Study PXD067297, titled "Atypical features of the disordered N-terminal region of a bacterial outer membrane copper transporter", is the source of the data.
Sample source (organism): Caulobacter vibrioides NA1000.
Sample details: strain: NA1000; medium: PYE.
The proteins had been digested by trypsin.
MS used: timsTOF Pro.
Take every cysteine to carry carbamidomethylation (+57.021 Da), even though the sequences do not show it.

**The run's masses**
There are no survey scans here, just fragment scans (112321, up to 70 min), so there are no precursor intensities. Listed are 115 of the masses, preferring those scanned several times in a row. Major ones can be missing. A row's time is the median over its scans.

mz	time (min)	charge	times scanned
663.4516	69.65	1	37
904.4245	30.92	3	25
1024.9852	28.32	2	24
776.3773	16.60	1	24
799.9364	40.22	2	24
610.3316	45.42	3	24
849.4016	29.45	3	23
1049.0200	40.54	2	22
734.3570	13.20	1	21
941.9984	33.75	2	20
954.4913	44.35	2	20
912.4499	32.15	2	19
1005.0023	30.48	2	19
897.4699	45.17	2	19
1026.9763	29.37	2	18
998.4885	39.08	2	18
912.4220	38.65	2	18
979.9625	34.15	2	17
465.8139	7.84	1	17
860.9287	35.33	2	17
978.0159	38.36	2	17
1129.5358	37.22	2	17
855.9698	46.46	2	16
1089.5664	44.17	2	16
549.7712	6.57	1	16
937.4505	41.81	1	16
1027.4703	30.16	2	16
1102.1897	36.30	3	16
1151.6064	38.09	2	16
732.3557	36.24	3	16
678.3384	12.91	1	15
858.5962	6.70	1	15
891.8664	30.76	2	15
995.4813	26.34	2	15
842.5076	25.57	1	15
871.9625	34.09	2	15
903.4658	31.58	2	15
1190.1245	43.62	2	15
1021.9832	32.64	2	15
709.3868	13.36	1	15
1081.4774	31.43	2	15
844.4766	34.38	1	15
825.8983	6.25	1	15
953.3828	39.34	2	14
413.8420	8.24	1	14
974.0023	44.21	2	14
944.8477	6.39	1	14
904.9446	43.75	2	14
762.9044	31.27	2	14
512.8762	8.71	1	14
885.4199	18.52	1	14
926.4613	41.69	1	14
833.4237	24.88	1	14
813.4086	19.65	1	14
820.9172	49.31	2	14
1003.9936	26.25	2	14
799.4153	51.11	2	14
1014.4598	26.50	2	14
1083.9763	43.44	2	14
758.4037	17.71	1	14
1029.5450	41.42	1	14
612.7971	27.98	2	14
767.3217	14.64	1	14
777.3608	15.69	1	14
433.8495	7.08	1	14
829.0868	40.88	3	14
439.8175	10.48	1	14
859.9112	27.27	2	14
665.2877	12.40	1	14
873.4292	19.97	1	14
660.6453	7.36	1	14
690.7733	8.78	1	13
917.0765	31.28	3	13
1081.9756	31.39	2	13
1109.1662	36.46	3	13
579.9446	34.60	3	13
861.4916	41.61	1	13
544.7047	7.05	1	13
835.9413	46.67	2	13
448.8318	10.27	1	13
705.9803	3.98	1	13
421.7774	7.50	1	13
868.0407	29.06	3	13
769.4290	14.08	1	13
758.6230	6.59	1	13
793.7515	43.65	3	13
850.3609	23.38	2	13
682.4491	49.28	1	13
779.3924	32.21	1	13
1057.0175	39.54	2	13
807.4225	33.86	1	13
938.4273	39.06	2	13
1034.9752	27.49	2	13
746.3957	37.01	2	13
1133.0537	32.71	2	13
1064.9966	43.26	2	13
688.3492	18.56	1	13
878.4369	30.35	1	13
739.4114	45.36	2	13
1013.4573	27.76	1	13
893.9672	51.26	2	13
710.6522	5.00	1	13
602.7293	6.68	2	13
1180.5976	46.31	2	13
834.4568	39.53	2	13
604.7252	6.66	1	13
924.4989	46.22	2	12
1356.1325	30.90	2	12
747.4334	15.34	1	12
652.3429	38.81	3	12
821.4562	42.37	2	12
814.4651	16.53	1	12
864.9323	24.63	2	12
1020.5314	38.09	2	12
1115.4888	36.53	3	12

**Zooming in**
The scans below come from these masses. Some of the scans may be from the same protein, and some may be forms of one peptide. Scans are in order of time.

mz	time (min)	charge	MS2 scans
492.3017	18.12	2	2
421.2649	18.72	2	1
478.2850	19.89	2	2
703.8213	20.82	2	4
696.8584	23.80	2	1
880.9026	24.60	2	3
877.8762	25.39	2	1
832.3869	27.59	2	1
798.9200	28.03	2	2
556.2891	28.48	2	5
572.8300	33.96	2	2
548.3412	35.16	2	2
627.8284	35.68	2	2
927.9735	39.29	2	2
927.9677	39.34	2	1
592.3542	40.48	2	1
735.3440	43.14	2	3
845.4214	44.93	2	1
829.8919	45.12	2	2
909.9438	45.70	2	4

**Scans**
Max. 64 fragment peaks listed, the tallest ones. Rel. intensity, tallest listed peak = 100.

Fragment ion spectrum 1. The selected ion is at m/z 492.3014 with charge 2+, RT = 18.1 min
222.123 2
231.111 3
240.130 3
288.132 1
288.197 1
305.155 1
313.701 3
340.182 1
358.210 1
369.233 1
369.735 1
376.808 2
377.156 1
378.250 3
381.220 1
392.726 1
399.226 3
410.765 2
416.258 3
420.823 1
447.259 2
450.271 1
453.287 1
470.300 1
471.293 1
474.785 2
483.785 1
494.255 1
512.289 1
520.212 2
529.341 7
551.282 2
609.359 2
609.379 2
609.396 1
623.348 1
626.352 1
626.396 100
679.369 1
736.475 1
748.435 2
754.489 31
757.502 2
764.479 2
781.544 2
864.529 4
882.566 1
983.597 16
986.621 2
Explained peaks: 626.396 = y5, 754.489 = y6, 983.597 = precursor, 529.341 = y4, 313.701 = y5 2+, 416.258 = y3, 369.233 = y6-NH3 2+, 679.369 = b6-NH3, 358.210 = b3, 288.197 = y2, 483.785 = precursor-NH3 2+
Sequence: TQKPIQLR - 0.99
Protein: Glutamate synthase [NADPH] large chain (gltB, A0A0H3CDU5)

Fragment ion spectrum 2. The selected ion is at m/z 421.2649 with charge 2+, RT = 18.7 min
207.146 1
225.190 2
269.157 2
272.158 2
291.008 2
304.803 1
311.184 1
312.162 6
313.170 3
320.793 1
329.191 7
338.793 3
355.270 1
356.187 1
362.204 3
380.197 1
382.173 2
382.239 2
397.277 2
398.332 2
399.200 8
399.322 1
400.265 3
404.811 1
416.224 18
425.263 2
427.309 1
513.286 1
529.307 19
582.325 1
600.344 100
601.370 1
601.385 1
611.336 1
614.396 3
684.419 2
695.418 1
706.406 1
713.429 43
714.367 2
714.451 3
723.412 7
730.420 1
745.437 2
Explained peaks: 600.344 = y6, 713.429 = y7, 529.307 = y5, 416.224 = y4, 399.200 = y4-NH3, 329.191 = y3, 312.162 = y3-NH3, 272.158 = int. AIS, 311.184 = y3-H2O, 695.418 = y7-H2O
Sequence: KLAISPGR - 0.99
Protein: Glutamate synthase [NADPH] large chain (gltB, A0A0H3CDU5)

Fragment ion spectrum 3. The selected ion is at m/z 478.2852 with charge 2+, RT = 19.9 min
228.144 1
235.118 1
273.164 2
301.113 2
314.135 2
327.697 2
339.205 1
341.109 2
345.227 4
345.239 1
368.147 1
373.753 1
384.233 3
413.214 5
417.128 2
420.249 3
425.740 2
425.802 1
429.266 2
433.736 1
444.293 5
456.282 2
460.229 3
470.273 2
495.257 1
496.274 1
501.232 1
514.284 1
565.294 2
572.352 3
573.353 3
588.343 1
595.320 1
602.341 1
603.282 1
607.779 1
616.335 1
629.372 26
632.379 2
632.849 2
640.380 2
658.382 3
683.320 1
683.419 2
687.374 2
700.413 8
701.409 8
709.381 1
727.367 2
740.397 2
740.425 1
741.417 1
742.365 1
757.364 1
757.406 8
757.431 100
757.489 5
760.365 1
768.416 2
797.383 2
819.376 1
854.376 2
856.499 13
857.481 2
Explained peaks: 757.431 = y8, 629.372 = y6, 856.499 = y9, 700.413 = y7, 444.293 = y4, 345.227 = y3, 572.352 = y5, 228.144 = y2-H2O, 495.257 = b6-NH3
Sequence: VVGAGQVVAR - 0.99
Protein: Periplasmic multidrug efflux lipoprotein (CCNA_03218, A0A0H3CCK1)

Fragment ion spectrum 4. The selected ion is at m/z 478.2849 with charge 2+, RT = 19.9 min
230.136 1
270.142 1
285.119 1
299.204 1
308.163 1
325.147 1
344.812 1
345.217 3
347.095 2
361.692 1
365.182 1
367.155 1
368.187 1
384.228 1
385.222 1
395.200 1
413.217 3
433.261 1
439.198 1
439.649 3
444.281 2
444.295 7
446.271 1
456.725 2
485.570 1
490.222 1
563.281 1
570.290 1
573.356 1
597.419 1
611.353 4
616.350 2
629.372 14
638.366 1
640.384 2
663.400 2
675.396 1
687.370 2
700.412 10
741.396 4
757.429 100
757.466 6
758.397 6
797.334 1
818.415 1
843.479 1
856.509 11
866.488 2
The same precursor as scan 3 and at about the same time. Recurring here: that scan's y4, y6, y7, y8 and y9.
Explained peaks: 757.429 = y8, 629.372 = y6, 856.509 = y9, 700.412 = y7, 444.295 = y4, 611.353 = b7, 384.228 = b5
Sequence: VVGAGQVVAR - 0.99
Protein: Periplasmic multidrug efflux lipoprotein (CCNA_03218, A0A0H3CCK1)

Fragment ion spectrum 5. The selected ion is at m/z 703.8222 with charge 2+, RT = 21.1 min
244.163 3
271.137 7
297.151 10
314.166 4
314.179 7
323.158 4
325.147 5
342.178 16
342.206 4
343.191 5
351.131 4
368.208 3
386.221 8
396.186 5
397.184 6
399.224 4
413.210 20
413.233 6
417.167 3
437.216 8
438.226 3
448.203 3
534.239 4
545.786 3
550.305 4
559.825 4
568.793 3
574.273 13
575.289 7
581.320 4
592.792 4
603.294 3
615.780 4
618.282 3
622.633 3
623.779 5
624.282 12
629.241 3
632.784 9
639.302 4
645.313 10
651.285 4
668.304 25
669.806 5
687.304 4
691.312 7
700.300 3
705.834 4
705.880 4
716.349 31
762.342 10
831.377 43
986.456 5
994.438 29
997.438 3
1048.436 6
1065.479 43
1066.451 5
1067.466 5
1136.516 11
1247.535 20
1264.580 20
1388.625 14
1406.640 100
Explained peaks: 1406.640 = precursor, 831.377 = y7, 1065.479 = y9, 716.349 = y6, 994.438 = y8, 668.304 = y12 2+, 1264.580 = y11, 1247.535 = y11-NH3, 413.210 = b5, 342.178 = b4, 574.273 = y4, 624.282 = y11-NH3 2+, 1136.516 = y10, 645.313 = y5, 762.342 = b8, 632.784 = y11 2+, 437.216 = y3, 691.312 = b7, 271.137 = b3, 396.186 = b5-NH3, 325.147 = b4-NH3, 623.779 = y11-H2O 2+
Sequence: AAQAAYDAAHFDR - 0.99
Protein: Periplasmic multidrug efflux lipoprotein (CCNA_03218, A0A0H3CCK1)

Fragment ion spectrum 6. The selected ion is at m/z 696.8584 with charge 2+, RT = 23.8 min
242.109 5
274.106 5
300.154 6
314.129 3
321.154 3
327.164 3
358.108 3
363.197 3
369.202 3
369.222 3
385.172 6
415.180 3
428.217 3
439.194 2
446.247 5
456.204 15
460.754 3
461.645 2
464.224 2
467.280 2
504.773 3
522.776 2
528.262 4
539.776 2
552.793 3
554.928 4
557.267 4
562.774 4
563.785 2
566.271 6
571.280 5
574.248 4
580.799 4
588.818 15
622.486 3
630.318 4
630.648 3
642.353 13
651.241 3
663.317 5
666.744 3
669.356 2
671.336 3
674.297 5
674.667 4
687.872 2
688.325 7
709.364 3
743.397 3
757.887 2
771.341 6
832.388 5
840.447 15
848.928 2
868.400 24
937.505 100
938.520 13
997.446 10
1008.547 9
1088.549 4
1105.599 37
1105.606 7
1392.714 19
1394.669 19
Explained peaks: 937.505 = y9, 1105.599 = y11, 840.447 = y8, 588.818 = y12 2+, 456.204 = b5, 642.353 = y6, 1008.547 = y10, 300.154 = int. VEA, 385.172 = b4, 1088.549 = y11-NH3, 428.217 = y4-H2O, 743.397 = y7, 504.773 = y10 2+, 363.197 = y7-H2O 2+
Sequence: TDAPAPPTPVEAAR - 0.99
Protein: Periplasmic multidrug efflux lipoprotein (CCNA_03218, A0A0H3CCK1)

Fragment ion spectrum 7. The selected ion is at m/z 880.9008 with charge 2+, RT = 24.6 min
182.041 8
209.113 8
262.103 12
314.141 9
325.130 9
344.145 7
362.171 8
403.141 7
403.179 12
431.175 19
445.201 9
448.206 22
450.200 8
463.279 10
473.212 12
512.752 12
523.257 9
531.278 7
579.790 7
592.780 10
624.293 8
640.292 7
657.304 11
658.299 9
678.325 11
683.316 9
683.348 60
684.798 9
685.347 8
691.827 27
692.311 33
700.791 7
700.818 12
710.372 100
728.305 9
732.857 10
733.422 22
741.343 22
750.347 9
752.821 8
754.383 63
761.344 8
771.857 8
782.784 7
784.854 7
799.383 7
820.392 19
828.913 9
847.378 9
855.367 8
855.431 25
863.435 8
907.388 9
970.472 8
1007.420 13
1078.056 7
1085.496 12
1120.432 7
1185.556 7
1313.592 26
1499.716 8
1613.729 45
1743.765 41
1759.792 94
Explained peaks: 754.383 = b7, 683.348 = b6, 1613.729 = b15, 692.311 = b13-NH3 2+, 691.827 = b13-H2O 2+, 1313.592 = b12, 855.431 = b8, 448.206 = y4, 741.343 = b14-H2O 2+, 431.175 = y4-NH3, 1007.420 = y9, 262.103 = y2, 700.818 = b13 2+, 473.212 = b4, 1085.496 = b10, 657.304 = b12 2+, 592.780 = b11 2+, 750.347 = b14 2+, 658.299 = y6-H2O, 970.472 = b9, 1499.716 = b14, 344.145 = y3-NH3
Sequence: SDRNPIATDDVESVNE - 0.99
Protein: Glutamate synthase [NADPH] large chain (gltB, A0A0H3CDU5)

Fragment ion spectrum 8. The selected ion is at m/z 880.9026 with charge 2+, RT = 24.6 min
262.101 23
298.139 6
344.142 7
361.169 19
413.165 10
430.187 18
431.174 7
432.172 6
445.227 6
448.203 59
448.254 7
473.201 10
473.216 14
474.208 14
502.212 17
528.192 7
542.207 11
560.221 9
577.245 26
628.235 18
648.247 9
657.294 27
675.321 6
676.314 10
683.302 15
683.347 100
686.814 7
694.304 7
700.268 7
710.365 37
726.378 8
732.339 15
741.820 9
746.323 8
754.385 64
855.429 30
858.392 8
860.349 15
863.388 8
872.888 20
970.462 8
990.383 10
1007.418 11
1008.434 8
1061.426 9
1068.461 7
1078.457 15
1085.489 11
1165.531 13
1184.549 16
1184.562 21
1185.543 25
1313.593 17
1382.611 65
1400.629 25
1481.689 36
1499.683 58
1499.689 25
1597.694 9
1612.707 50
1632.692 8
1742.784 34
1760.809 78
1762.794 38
The same precursor as scan 7 and at about the same time. Shared peaks include scan 7's b9, b10, b12, b12 2+, b14, y2, y4 and y9.
Explained peaks: 683.347 = b6, 1382.611 = b13-H2O, 754.385 = b7, 448.203 = y4, 1481.689 = b14-H2O, 855.429 = b8, 657.294 = b12 2+, 577.245 = y5, 1499.689 = b14, 1400.629 = b13, 262.101 = y2, 361.169 = y3, 430.187 = y4-H2O, 1313.593 = b12, 1184.549 = b11, 1078.457 = y10, 473.216 = b4, 1085.489 = b10, 1007.418 = y9, 676.314 = y6, 990.383 = y9-NH3, 1061.426 = y10-NH3, 560.221 = y5-NH3, 970.462 = b9, 344.142 = y3-NH3, 431.174 = y4-NH3, 1068.461 = b10-NH3
Sequence: SDRNPIATDDVESVNE - 0.99
Protein: Glutamate synthase [NADPH] large chain (gltB, A0A0H3CDU5)

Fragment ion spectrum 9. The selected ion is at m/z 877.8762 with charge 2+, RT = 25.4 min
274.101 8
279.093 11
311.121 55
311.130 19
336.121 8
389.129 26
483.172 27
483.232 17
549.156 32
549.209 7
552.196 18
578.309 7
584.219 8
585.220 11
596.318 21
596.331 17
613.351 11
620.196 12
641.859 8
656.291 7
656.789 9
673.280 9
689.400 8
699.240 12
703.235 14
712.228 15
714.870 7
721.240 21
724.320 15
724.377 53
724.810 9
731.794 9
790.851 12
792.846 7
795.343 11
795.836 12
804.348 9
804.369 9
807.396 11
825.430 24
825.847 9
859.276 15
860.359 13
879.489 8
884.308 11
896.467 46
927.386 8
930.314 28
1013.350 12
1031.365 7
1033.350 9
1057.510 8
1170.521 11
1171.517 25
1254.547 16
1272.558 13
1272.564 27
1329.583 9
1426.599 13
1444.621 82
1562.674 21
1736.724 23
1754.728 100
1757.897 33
Explained peaks: 1754.728 = precursor, 1444.621 = b13, 311.121 = y2, 724.377 = b6, 896.467 = b8, 930.314 = y8, 483.172 = y4, 1272.564 = b11, 389.129 = int. DTGD, 1171.517 = b10, 825.430 = b7, 596.318 = b5, 483.232 = b4, 1254.547 = b11-H2O, 859.276 = y7, 1426.599 = b13-H2O, 795.836 = b14-NH3 2+, 699.240 = y6, 1013.350 = y9-H2O, 795.343 = b14-H2O 2+, 804.348 = b14 2+, 1329.583 = b12, 656.789 = b12-NH3 2+, 584.219 = y5, 274.101 = int. DTG, 578.309 = b5-H2O, 1031.365 = y9, 656.291 = b12-H2O 2+
Sequence: LMHTLQTACDTGDYE - 0.99
Protein: Glutamate synthase [NADPH] large chain (gltB, A0A0H3CDU5)

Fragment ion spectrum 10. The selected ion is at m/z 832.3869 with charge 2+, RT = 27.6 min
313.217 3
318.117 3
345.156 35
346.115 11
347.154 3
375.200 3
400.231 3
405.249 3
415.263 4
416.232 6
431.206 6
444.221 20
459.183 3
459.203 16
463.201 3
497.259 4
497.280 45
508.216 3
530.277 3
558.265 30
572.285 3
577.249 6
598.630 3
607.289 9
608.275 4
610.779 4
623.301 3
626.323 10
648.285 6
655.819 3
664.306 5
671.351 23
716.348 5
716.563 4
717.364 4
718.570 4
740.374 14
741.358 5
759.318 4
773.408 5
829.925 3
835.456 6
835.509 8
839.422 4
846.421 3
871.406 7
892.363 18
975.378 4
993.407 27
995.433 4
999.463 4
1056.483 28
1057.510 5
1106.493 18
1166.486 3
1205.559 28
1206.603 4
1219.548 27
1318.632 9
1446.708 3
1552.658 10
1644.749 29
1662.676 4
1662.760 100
Explained peaks: 558.265 = b6, 1205.559 = y11, 993.407 = y9, 671.351 = b7, 1106.493 = y10, 892.363 = y8, 459.203 = b5, 346.115 = b4, 1318.632 = y12, 431.206 = a5, 577.249 = y5, 648.285 = y6, 759.318 = y7-H2O, 975.378 = y9-H2O, 375.200 = y3, 1446.708 = y14
Sequence: GCGAIVLTDEASDAER - 0.99
Protein: Glutamate synthase [NADPH] large chain (gltB, A0A0H3CDU5)

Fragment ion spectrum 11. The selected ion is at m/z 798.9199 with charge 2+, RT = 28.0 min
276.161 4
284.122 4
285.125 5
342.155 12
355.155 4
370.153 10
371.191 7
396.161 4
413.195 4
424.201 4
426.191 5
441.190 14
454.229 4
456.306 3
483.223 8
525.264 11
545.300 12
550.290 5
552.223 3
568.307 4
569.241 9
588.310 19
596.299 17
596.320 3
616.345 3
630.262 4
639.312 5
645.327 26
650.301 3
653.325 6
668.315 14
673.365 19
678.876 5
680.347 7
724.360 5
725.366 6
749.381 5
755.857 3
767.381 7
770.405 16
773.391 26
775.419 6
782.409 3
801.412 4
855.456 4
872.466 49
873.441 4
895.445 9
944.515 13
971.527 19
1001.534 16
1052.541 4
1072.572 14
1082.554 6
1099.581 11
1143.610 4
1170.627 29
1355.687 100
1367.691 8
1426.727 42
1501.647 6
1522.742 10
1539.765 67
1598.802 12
Explained peaks: 1355.687 = y15, 1426.727 = y16, 673.365 = y7, 596.299 = b7, 1001.534 = y11, 1072.572 = y12, 944.515 = y10, 545.300 = y5, 525.264 = b6, 371.191 = int. GALE, 653.325 = b8, 749.381 = y17 2+, 724.360 = b9, 1052.541 = b13, 568.307 = a7, 284.122 = int. APD, 454.229 = b5, 855.456 = y9-H2O, 1143.610 = y13, 616.345 = y6
Sequence: VAAPDAAGAVTGAGALER - 0.99
Protein: Periplasmic multidrug efflux lipoprotein (CCNA_03218, A0A0H3CCK1)

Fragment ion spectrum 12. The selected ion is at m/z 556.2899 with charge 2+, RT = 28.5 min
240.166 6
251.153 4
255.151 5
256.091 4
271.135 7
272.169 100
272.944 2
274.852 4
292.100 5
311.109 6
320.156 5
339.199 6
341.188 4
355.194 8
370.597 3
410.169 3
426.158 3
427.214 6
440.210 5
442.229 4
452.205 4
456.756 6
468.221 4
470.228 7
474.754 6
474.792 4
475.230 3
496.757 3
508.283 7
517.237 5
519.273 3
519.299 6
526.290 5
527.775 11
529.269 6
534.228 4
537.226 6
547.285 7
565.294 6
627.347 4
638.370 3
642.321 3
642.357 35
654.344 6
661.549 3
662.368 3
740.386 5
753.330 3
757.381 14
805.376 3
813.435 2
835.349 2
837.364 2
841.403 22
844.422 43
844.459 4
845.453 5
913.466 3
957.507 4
Explained peaks: 272.169 = y2, 844.422 = y8, 642.357 = y6, 757.381 = y7, 527.775 = y10 2+, 355.194 = b4, 470.228 = b5, 547.285 = precursor-H2O 2+, 240.166 = a3, 565.294 = b6-H2O, 529.269 = y5, 654.344 = b7, 452.205 = b5-H2O, 957.507 = y9, 442.229 = a5, 519.273 = y10-NH3 2+
Sequence: GPLSDLAADPR - 0.99
Protein: Ribosomal RNA small subunit methyltransferase I (rsmI, A0A0H3C5A7)

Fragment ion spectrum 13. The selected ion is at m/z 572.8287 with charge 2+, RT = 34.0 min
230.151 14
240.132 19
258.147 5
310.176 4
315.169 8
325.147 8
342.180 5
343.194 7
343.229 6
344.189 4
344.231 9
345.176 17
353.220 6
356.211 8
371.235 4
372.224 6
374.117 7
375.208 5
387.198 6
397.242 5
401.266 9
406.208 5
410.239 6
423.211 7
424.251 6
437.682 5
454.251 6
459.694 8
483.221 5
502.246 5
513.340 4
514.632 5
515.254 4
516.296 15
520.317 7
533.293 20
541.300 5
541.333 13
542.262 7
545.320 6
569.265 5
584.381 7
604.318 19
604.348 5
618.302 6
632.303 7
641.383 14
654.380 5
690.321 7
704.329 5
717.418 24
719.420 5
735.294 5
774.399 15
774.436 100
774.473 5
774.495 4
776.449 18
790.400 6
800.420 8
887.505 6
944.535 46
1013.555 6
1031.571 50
Explained peaks: 774.436 = y8, 1031.571 = y11, 944.535 = y10, 717.418 = y7, 533.293 = y5, 604.318 = y6, 240.132 = b3-H2O, 345.176 = y3-H2O, 516.296 = y11 2+, 230.151 = a3, 541.333 = b6, 315.169 = int. SGIG, 353.220 = b4-H2O, 887.505 = y9, 1013.555 = y11-H2O, 410.239 = b5-H2O, 258.147 = b3, 513.340 = a6, 371.235 = b4
Sequence: ISGIGLAGIESK - 0.99
Protein: Glutamate synthase [NADPH] large chain (gltB, A0A0H3CDU5)

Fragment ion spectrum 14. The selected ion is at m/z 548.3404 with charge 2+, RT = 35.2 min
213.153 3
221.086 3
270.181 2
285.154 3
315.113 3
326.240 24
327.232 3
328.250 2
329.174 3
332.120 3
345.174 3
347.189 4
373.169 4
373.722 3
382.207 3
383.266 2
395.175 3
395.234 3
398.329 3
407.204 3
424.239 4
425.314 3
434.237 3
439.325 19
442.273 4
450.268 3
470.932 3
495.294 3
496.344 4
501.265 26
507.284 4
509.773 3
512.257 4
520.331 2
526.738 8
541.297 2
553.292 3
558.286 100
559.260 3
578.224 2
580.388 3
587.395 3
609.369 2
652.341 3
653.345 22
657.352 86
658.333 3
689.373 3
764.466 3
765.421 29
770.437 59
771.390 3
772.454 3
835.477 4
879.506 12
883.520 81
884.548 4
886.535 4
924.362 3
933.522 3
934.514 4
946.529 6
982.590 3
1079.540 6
Explained peaks: 558.286 = y6, 657.352 = y7, 883.520 = y9, 770.437 = y8, 501.265 = y5, 326.240 = b3, 439.325 = b4, 347.189 = y3, 982.590 = y10, 270.181 = int. LVG, 383.266 = int. ILVG
Sequence: IVILVGPGAEK - 0.99
Protein: Ribosomal RNA small subunit methyltransferase I (rsmI, A0A0H3C5A7)

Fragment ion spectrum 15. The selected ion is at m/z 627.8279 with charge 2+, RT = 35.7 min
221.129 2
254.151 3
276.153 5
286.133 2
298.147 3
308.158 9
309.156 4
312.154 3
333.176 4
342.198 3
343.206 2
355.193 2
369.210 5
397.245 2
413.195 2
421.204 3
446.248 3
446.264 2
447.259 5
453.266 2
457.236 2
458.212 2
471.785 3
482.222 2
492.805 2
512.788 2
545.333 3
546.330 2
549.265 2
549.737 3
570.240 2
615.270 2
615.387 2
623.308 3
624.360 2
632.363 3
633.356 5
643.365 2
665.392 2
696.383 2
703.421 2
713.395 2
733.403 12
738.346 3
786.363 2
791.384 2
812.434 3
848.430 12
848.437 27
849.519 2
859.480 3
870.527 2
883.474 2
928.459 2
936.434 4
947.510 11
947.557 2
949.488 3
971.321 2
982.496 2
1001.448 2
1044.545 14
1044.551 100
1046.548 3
Explained peaks: 1044.551 = y10, 848.437 = y8, 733.403 = y7, 947.510 = y9, 308.158 = b3, 276.153 = y2, 333.176 = y3, 312.154 = int. PVD, 623.308 = b6, 545.333 = y5, 632.363 = y6, 791.384 = b8-H2O, 446.264 = y4
Sequence: [Gln->pyro-Glu]-QVPVDTSVIGEK - 0.99
Protein: Glutamate synthase [NADPH] large chain (gltB, A0A0H3CDU5)

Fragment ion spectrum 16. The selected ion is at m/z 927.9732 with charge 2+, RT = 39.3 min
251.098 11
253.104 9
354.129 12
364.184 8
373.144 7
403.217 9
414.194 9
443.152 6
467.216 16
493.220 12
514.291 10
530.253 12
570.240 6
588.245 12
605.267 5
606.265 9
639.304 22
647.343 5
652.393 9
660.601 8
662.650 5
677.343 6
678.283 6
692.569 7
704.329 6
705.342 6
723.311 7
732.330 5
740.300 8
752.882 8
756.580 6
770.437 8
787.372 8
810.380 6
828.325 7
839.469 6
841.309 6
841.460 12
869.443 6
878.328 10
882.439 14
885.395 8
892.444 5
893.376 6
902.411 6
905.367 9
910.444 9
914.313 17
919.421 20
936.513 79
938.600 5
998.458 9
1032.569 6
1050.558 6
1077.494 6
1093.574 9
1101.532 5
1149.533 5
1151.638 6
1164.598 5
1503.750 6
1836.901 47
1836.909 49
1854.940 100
Explained peaks: 1854.940 = precursor, 936.513 = y8, 919.421 = b8, 588.245 = b5-NH3, 514.291 = y4, 998.458 = b9-H2O, 787.372 = b7-H2O, 373.144 = b3-NH3, 704.329 = b6, 839.469 = y7, 902.411 = b8-NH3, 1050.558 = y9, 605.267 = b5
Sequence: QNFSQVTNPPIDPLRE - 0.90
Protein: Glutamate synthase [NADPH] large chain (gltB, A0A0H3CDU5)

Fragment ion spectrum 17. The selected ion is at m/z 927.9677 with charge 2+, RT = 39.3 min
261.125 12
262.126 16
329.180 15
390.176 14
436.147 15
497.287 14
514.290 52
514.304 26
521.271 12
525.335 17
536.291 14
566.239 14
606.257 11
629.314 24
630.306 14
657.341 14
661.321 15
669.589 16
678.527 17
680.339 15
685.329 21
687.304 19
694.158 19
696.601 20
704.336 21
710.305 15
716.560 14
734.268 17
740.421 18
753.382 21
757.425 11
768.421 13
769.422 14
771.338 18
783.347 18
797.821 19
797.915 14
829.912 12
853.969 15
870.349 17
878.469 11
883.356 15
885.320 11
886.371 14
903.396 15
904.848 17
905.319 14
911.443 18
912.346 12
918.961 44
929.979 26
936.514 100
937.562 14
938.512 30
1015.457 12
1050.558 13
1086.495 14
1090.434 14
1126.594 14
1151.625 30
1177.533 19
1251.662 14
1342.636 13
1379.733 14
Same precursor as scan 16 and at about the same time. Recurring here: scan 16's b6, y4, y8 and y9.
Explained peaks: 936.514 = y8, 918.961 = precursor-H2O 2+, 514.304 = y4, 704.336 = b6, 687.304 = b6-NH3, 329.180 = int. QVT, 390.176 = b3, 797.915 = y14-H2O 2+, 1050.558 = y9
Sequence: QNFSQVTNPPIDPLRE - 0.80; none of these - 0.20
Protein: Glutamate synthase [NADPH] large chain (gltB, A0A0H3CDU5), if the peptide is right

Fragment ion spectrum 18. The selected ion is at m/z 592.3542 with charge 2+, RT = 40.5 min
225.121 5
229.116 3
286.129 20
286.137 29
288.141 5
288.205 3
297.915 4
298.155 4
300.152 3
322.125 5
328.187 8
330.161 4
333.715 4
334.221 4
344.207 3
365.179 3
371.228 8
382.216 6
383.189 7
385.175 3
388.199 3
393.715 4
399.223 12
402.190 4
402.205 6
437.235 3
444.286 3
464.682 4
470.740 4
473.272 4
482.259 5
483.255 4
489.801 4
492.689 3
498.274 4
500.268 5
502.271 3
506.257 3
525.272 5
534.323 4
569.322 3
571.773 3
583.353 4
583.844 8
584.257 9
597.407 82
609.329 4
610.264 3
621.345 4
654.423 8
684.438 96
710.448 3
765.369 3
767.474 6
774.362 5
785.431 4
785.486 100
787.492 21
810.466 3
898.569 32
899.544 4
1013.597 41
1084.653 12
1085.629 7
Explained peaks: 785.486 = y7, 684.438 = y6, 597.407 = y5, 1013.597 = y9, 898.569 = y8, 286.137 = b3, 399.223 = b4, 371.228 = a4, 583.844 = precursor-NH3 2+, 767.474 = y7-H2O, 482.259 = b5-H2O, 500.268 = b5, 583.353 = precursor-H2O 2+, 333.715 = y6-H2O 2+, 288.205 = y2, 229.116 = int. DL, 300.152 = int. ADL
Sequence: VADLTSPLVLR - 0.99
Protein: Periplasmic multidrug efflux lipoprotein (CCNA_03218, A0A0H3CCK1)

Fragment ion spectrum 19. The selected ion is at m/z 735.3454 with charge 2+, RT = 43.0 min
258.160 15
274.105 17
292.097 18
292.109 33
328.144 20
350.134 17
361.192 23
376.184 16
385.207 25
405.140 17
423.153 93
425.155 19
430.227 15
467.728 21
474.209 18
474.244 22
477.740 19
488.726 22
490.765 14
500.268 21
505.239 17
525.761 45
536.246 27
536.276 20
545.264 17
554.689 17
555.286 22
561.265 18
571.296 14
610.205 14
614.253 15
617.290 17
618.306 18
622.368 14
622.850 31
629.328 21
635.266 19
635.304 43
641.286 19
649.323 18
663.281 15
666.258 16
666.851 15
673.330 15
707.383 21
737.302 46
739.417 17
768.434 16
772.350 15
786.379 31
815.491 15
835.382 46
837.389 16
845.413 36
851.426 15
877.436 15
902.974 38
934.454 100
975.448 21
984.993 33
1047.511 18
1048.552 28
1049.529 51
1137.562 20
Explained peaks: 934.454 = b9, 423.153 = y4, 835.382 = b8, 635.304 = y6, 292.109 = y3, 536.246 = y5, 385.207 = int. DGLV, 405.140 = y4-H2O, 617.290 = y6-H2O, 274.105 = y3-H2O
Sequence: VAYTDDGLVIMGSE - 0.75; none of these - 0.25
Protein: Glutamate synthase [NADPH] large chain (gltB, A0A0H3CDU5), if the peptide is right

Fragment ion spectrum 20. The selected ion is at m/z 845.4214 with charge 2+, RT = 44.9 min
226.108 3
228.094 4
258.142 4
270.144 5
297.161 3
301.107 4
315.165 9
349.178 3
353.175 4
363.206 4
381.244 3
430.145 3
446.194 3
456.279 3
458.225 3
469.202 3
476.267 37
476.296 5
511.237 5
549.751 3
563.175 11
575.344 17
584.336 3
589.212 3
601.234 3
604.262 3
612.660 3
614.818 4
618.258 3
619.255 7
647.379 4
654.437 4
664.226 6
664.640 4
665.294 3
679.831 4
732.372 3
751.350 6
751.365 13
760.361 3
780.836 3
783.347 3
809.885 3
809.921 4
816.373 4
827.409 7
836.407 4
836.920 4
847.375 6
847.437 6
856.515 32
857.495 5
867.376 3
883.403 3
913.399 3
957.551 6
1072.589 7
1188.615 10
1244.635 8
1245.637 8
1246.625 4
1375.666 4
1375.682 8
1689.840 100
Explained peaks: 1689.840 = precursor, 476.267 = y4, 856.515 = y8, 575.344 = y5, 751.365 = y15-H2O 2+, 315.165 = b4, 1245.637 = y12 13C, 1375.682 = y13, 1244.635 = y12, 1072.589 = y10, 957.551 = y9, 258.142 = y2-H2O, 679.831 = y13-NH3 2+, 836.407 = precursor-H2O 2+, 836.920 = precursor-NH3 2+, 297.161 = b4-H2O, 618.258 = b7, 760.361 = y15 2+
Sequence: AVGSMGDDTPLAVLSEK - 0.99
Protein: Glutamate synthase [NADPH] large chain (gltB, A0A0H3CDU5)

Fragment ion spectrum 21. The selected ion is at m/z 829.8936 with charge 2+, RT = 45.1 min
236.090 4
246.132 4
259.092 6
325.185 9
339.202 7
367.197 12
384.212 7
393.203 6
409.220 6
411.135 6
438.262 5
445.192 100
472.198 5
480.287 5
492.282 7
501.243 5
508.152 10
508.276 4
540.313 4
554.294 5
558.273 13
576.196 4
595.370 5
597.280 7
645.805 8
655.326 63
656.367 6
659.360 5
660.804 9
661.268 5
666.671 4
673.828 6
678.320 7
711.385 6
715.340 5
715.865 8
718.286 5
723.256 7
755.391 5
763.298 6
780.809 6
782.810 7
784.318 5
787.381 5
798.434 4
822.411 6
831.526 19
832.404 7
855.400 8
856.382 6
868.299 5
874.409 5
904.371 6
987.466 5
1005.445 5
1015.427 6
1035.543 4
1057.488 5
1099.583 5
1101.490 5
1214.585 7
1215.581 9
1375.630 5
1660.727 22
Explained peaks: 445.192 = y4, 655.326 = y6, 558.273 = y5, 367.197 = b4-NH3, 508.152 = int. DCTM, 1215.581 = b11 13C, 855.400 = b8-H2O, 1214.585 = b11, 259.092 = y2-H2O, 856.382 = b8-NH3, 1101.490 = b10, 508.276 = int. PLPAE
Sequence: NVAVIDCTMPLPAEE - 0.60; none of these - 0.40
Protein: Glutamate synthase [NADPH] large chain (gltB, A0A0H3CDU5), if the peptide is right

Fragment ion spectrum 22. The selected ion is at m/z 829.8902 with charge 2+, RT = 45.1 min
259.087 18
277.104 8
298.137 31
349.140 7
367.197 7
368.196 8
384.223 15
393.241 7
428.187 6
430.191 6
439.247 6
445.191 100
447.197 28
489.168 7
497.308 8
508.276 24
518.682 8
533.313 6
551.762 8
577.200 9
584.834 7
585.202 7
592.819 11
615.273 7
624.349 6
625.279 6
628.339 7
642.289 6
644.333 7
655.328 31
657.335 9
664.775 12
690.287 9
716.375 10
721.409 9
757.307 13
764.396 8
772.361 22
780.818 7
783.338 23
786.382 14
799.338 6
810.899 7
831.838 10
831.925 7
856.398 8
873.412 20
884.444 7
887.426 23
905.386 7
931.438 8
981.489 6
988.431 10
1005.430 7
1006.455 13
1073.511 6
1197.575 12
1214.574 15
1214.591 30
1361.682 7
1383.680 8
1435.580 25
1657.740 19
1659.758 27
Explained peaks: 445.191 = y4, 655.328 = y6, 298.137 = int. PAE, 1214.591 = b11, 508.276 = int. PLPAE, 887.426 = y8, 772.361 = b7, 873.412 = b8, 384.223 = b4, 786.382 = y7, 1197.575 = b11-NH3, 277.104 = y2, 497.308 = b5, 856.398 = b8-NH3, 367.197 = b4-NH3
Sequence: NVAVIDCTMPLPAEE - 0.99
Protein: Glutamate synthase [NADPH] large chain (gltB, A0A0H3CDU5)

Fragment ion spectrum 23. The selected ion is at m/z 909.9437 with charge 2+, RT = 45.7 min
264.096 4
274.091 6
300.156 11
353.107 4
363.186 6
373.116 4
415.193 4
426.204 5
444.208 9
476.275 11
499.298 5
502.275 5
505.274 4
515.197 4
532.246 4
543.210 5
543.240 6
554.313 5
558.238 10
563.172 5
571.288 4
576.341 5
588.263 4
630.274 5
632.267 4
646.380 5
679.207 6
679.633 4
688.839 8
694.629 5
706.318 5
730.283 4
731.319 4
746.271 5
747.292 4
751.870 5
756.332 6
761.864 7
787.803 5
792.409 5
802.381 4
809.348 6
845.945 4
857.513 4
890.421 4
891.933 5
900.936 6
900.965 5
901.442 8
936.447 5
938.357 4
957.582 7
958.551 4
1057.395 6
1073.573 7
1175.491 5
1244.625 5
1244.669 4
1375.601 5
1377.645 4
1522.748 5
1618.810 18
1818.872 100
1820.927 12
Compared with scan 20, this peptide measures about 129.04 Da heavier. Recurring here: that scan's y4 and y12. Moved by the same mass: scan 20's b4 to 444.208 (b5 here), b7 to 747.292 (b8 here).
Explained peaks: 1818.872 = precursor, 1618.810 = y16, 476.275 = y4, 300.156 = b3, 444.208 = b5, 901.442 = precursor-NH3 2+, 363.186 = y3, 900.936 = precursor-H2O 2+, 426.204 = b5-H2O, 646.380 = y6, 751.870 = y15-NH3 2+, 1244.625 = y12, 747.292 = b8, 632.267 = b7
Sequence: EAVGSMGDDTPLAVLSEK - 0.99
Protein: Glutamate synthase [NADPH] large chain (gltB, A0A0H3CDU5)

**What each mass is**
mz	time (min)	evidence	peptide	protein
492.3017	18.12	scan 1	TQKPIQLR	gltB
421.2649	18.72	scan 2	KLAISPGR	gltB
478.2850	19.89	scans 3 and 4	VVGAGQVVAR	Periplasmic multidrug efflux lipoprotein (A0A0H3CCK1)
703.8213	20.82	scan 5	AAQAAYDAAHFDR	Periplasmic multidrug efflux lipoprotein (A0A0H3CCK1)
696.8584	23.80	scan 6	TDAPAPPTPVEAAR	Periplasmic multidrug efflux lipoprotein (A0A0H3CCK1)
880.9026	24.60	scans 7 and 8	SDRNPIATDDVESVNE	gltB
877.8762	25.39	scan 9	LMHTLQTACDTGDYE	gltB
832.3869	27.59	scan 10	GCGAIVLTDEASDAER	gltB
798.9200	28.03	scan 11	VAAPDAAGAVTGAGALER	Periplasmic multidrug efflux lipoprotein (A0A0H3CCK1)
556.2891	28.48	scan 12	GPLSDLAADPR	rsmI
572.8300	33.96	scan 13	ISGIGLAGIESK	gltB
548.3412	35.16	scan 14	IVILVGPGAEK	rsmI
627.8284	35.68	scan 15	[Gln->pyro-Glu]-QVPVDTSVIGEK	gltB
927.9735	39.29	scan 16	QNFSQVTNPPIDPLRE	gltB
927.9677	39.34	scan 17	QNFSQVTNPPIDPLRE (uncertain)	gltB, if the peptide is right
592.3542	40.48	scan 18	VADLTSPLVLR	Periplasmic multidrug efflux lipoprotein (A0A0H3CCK1)
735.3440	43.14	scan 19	VAYTDDGLVIMGSE (uncertain)	gltB, if the peptide is right
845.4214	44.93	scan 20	AVGSMGDDTPLAVLSEK	gltB
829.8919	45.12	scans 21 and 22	NVAVIDCTMPLPAEE	gltB
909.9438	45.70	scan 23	EAVGSMGDDTPLAVLSEK	gltB

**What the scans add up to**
- Scans 1, 2, 7, 8, 9, 10, 13, 15, 16, 20, 22 and 23: 11 peptides of Glutamate synthase [NADPH] large chain (gltB, A0A0H3CDU5). These scans cover residues 138-149, 409-416, 498-515, 525-540, 590-604, 629-644, 775-786, 823-837, 848-855 and 862-877 of its 1508 residues. Scans 17, 19 and 21 may belong here too.
- Scans 3, 4, 5, 6, 11 and 18: 5 peptides of Periplasmic multidrug efflux lipoprotein (CCNA_03218, A0A0H3CCK1). These scans cover residues 31-62, 145-157 and 180-200 of its 358 residues.
- Scans 12 and 14: 2 peptides of Ribosomal RNA small subunit methyltransferase I (rsmI, A0A0H3C5A7). These scans cover residues 213-223 and 231-241 of its 290 residues.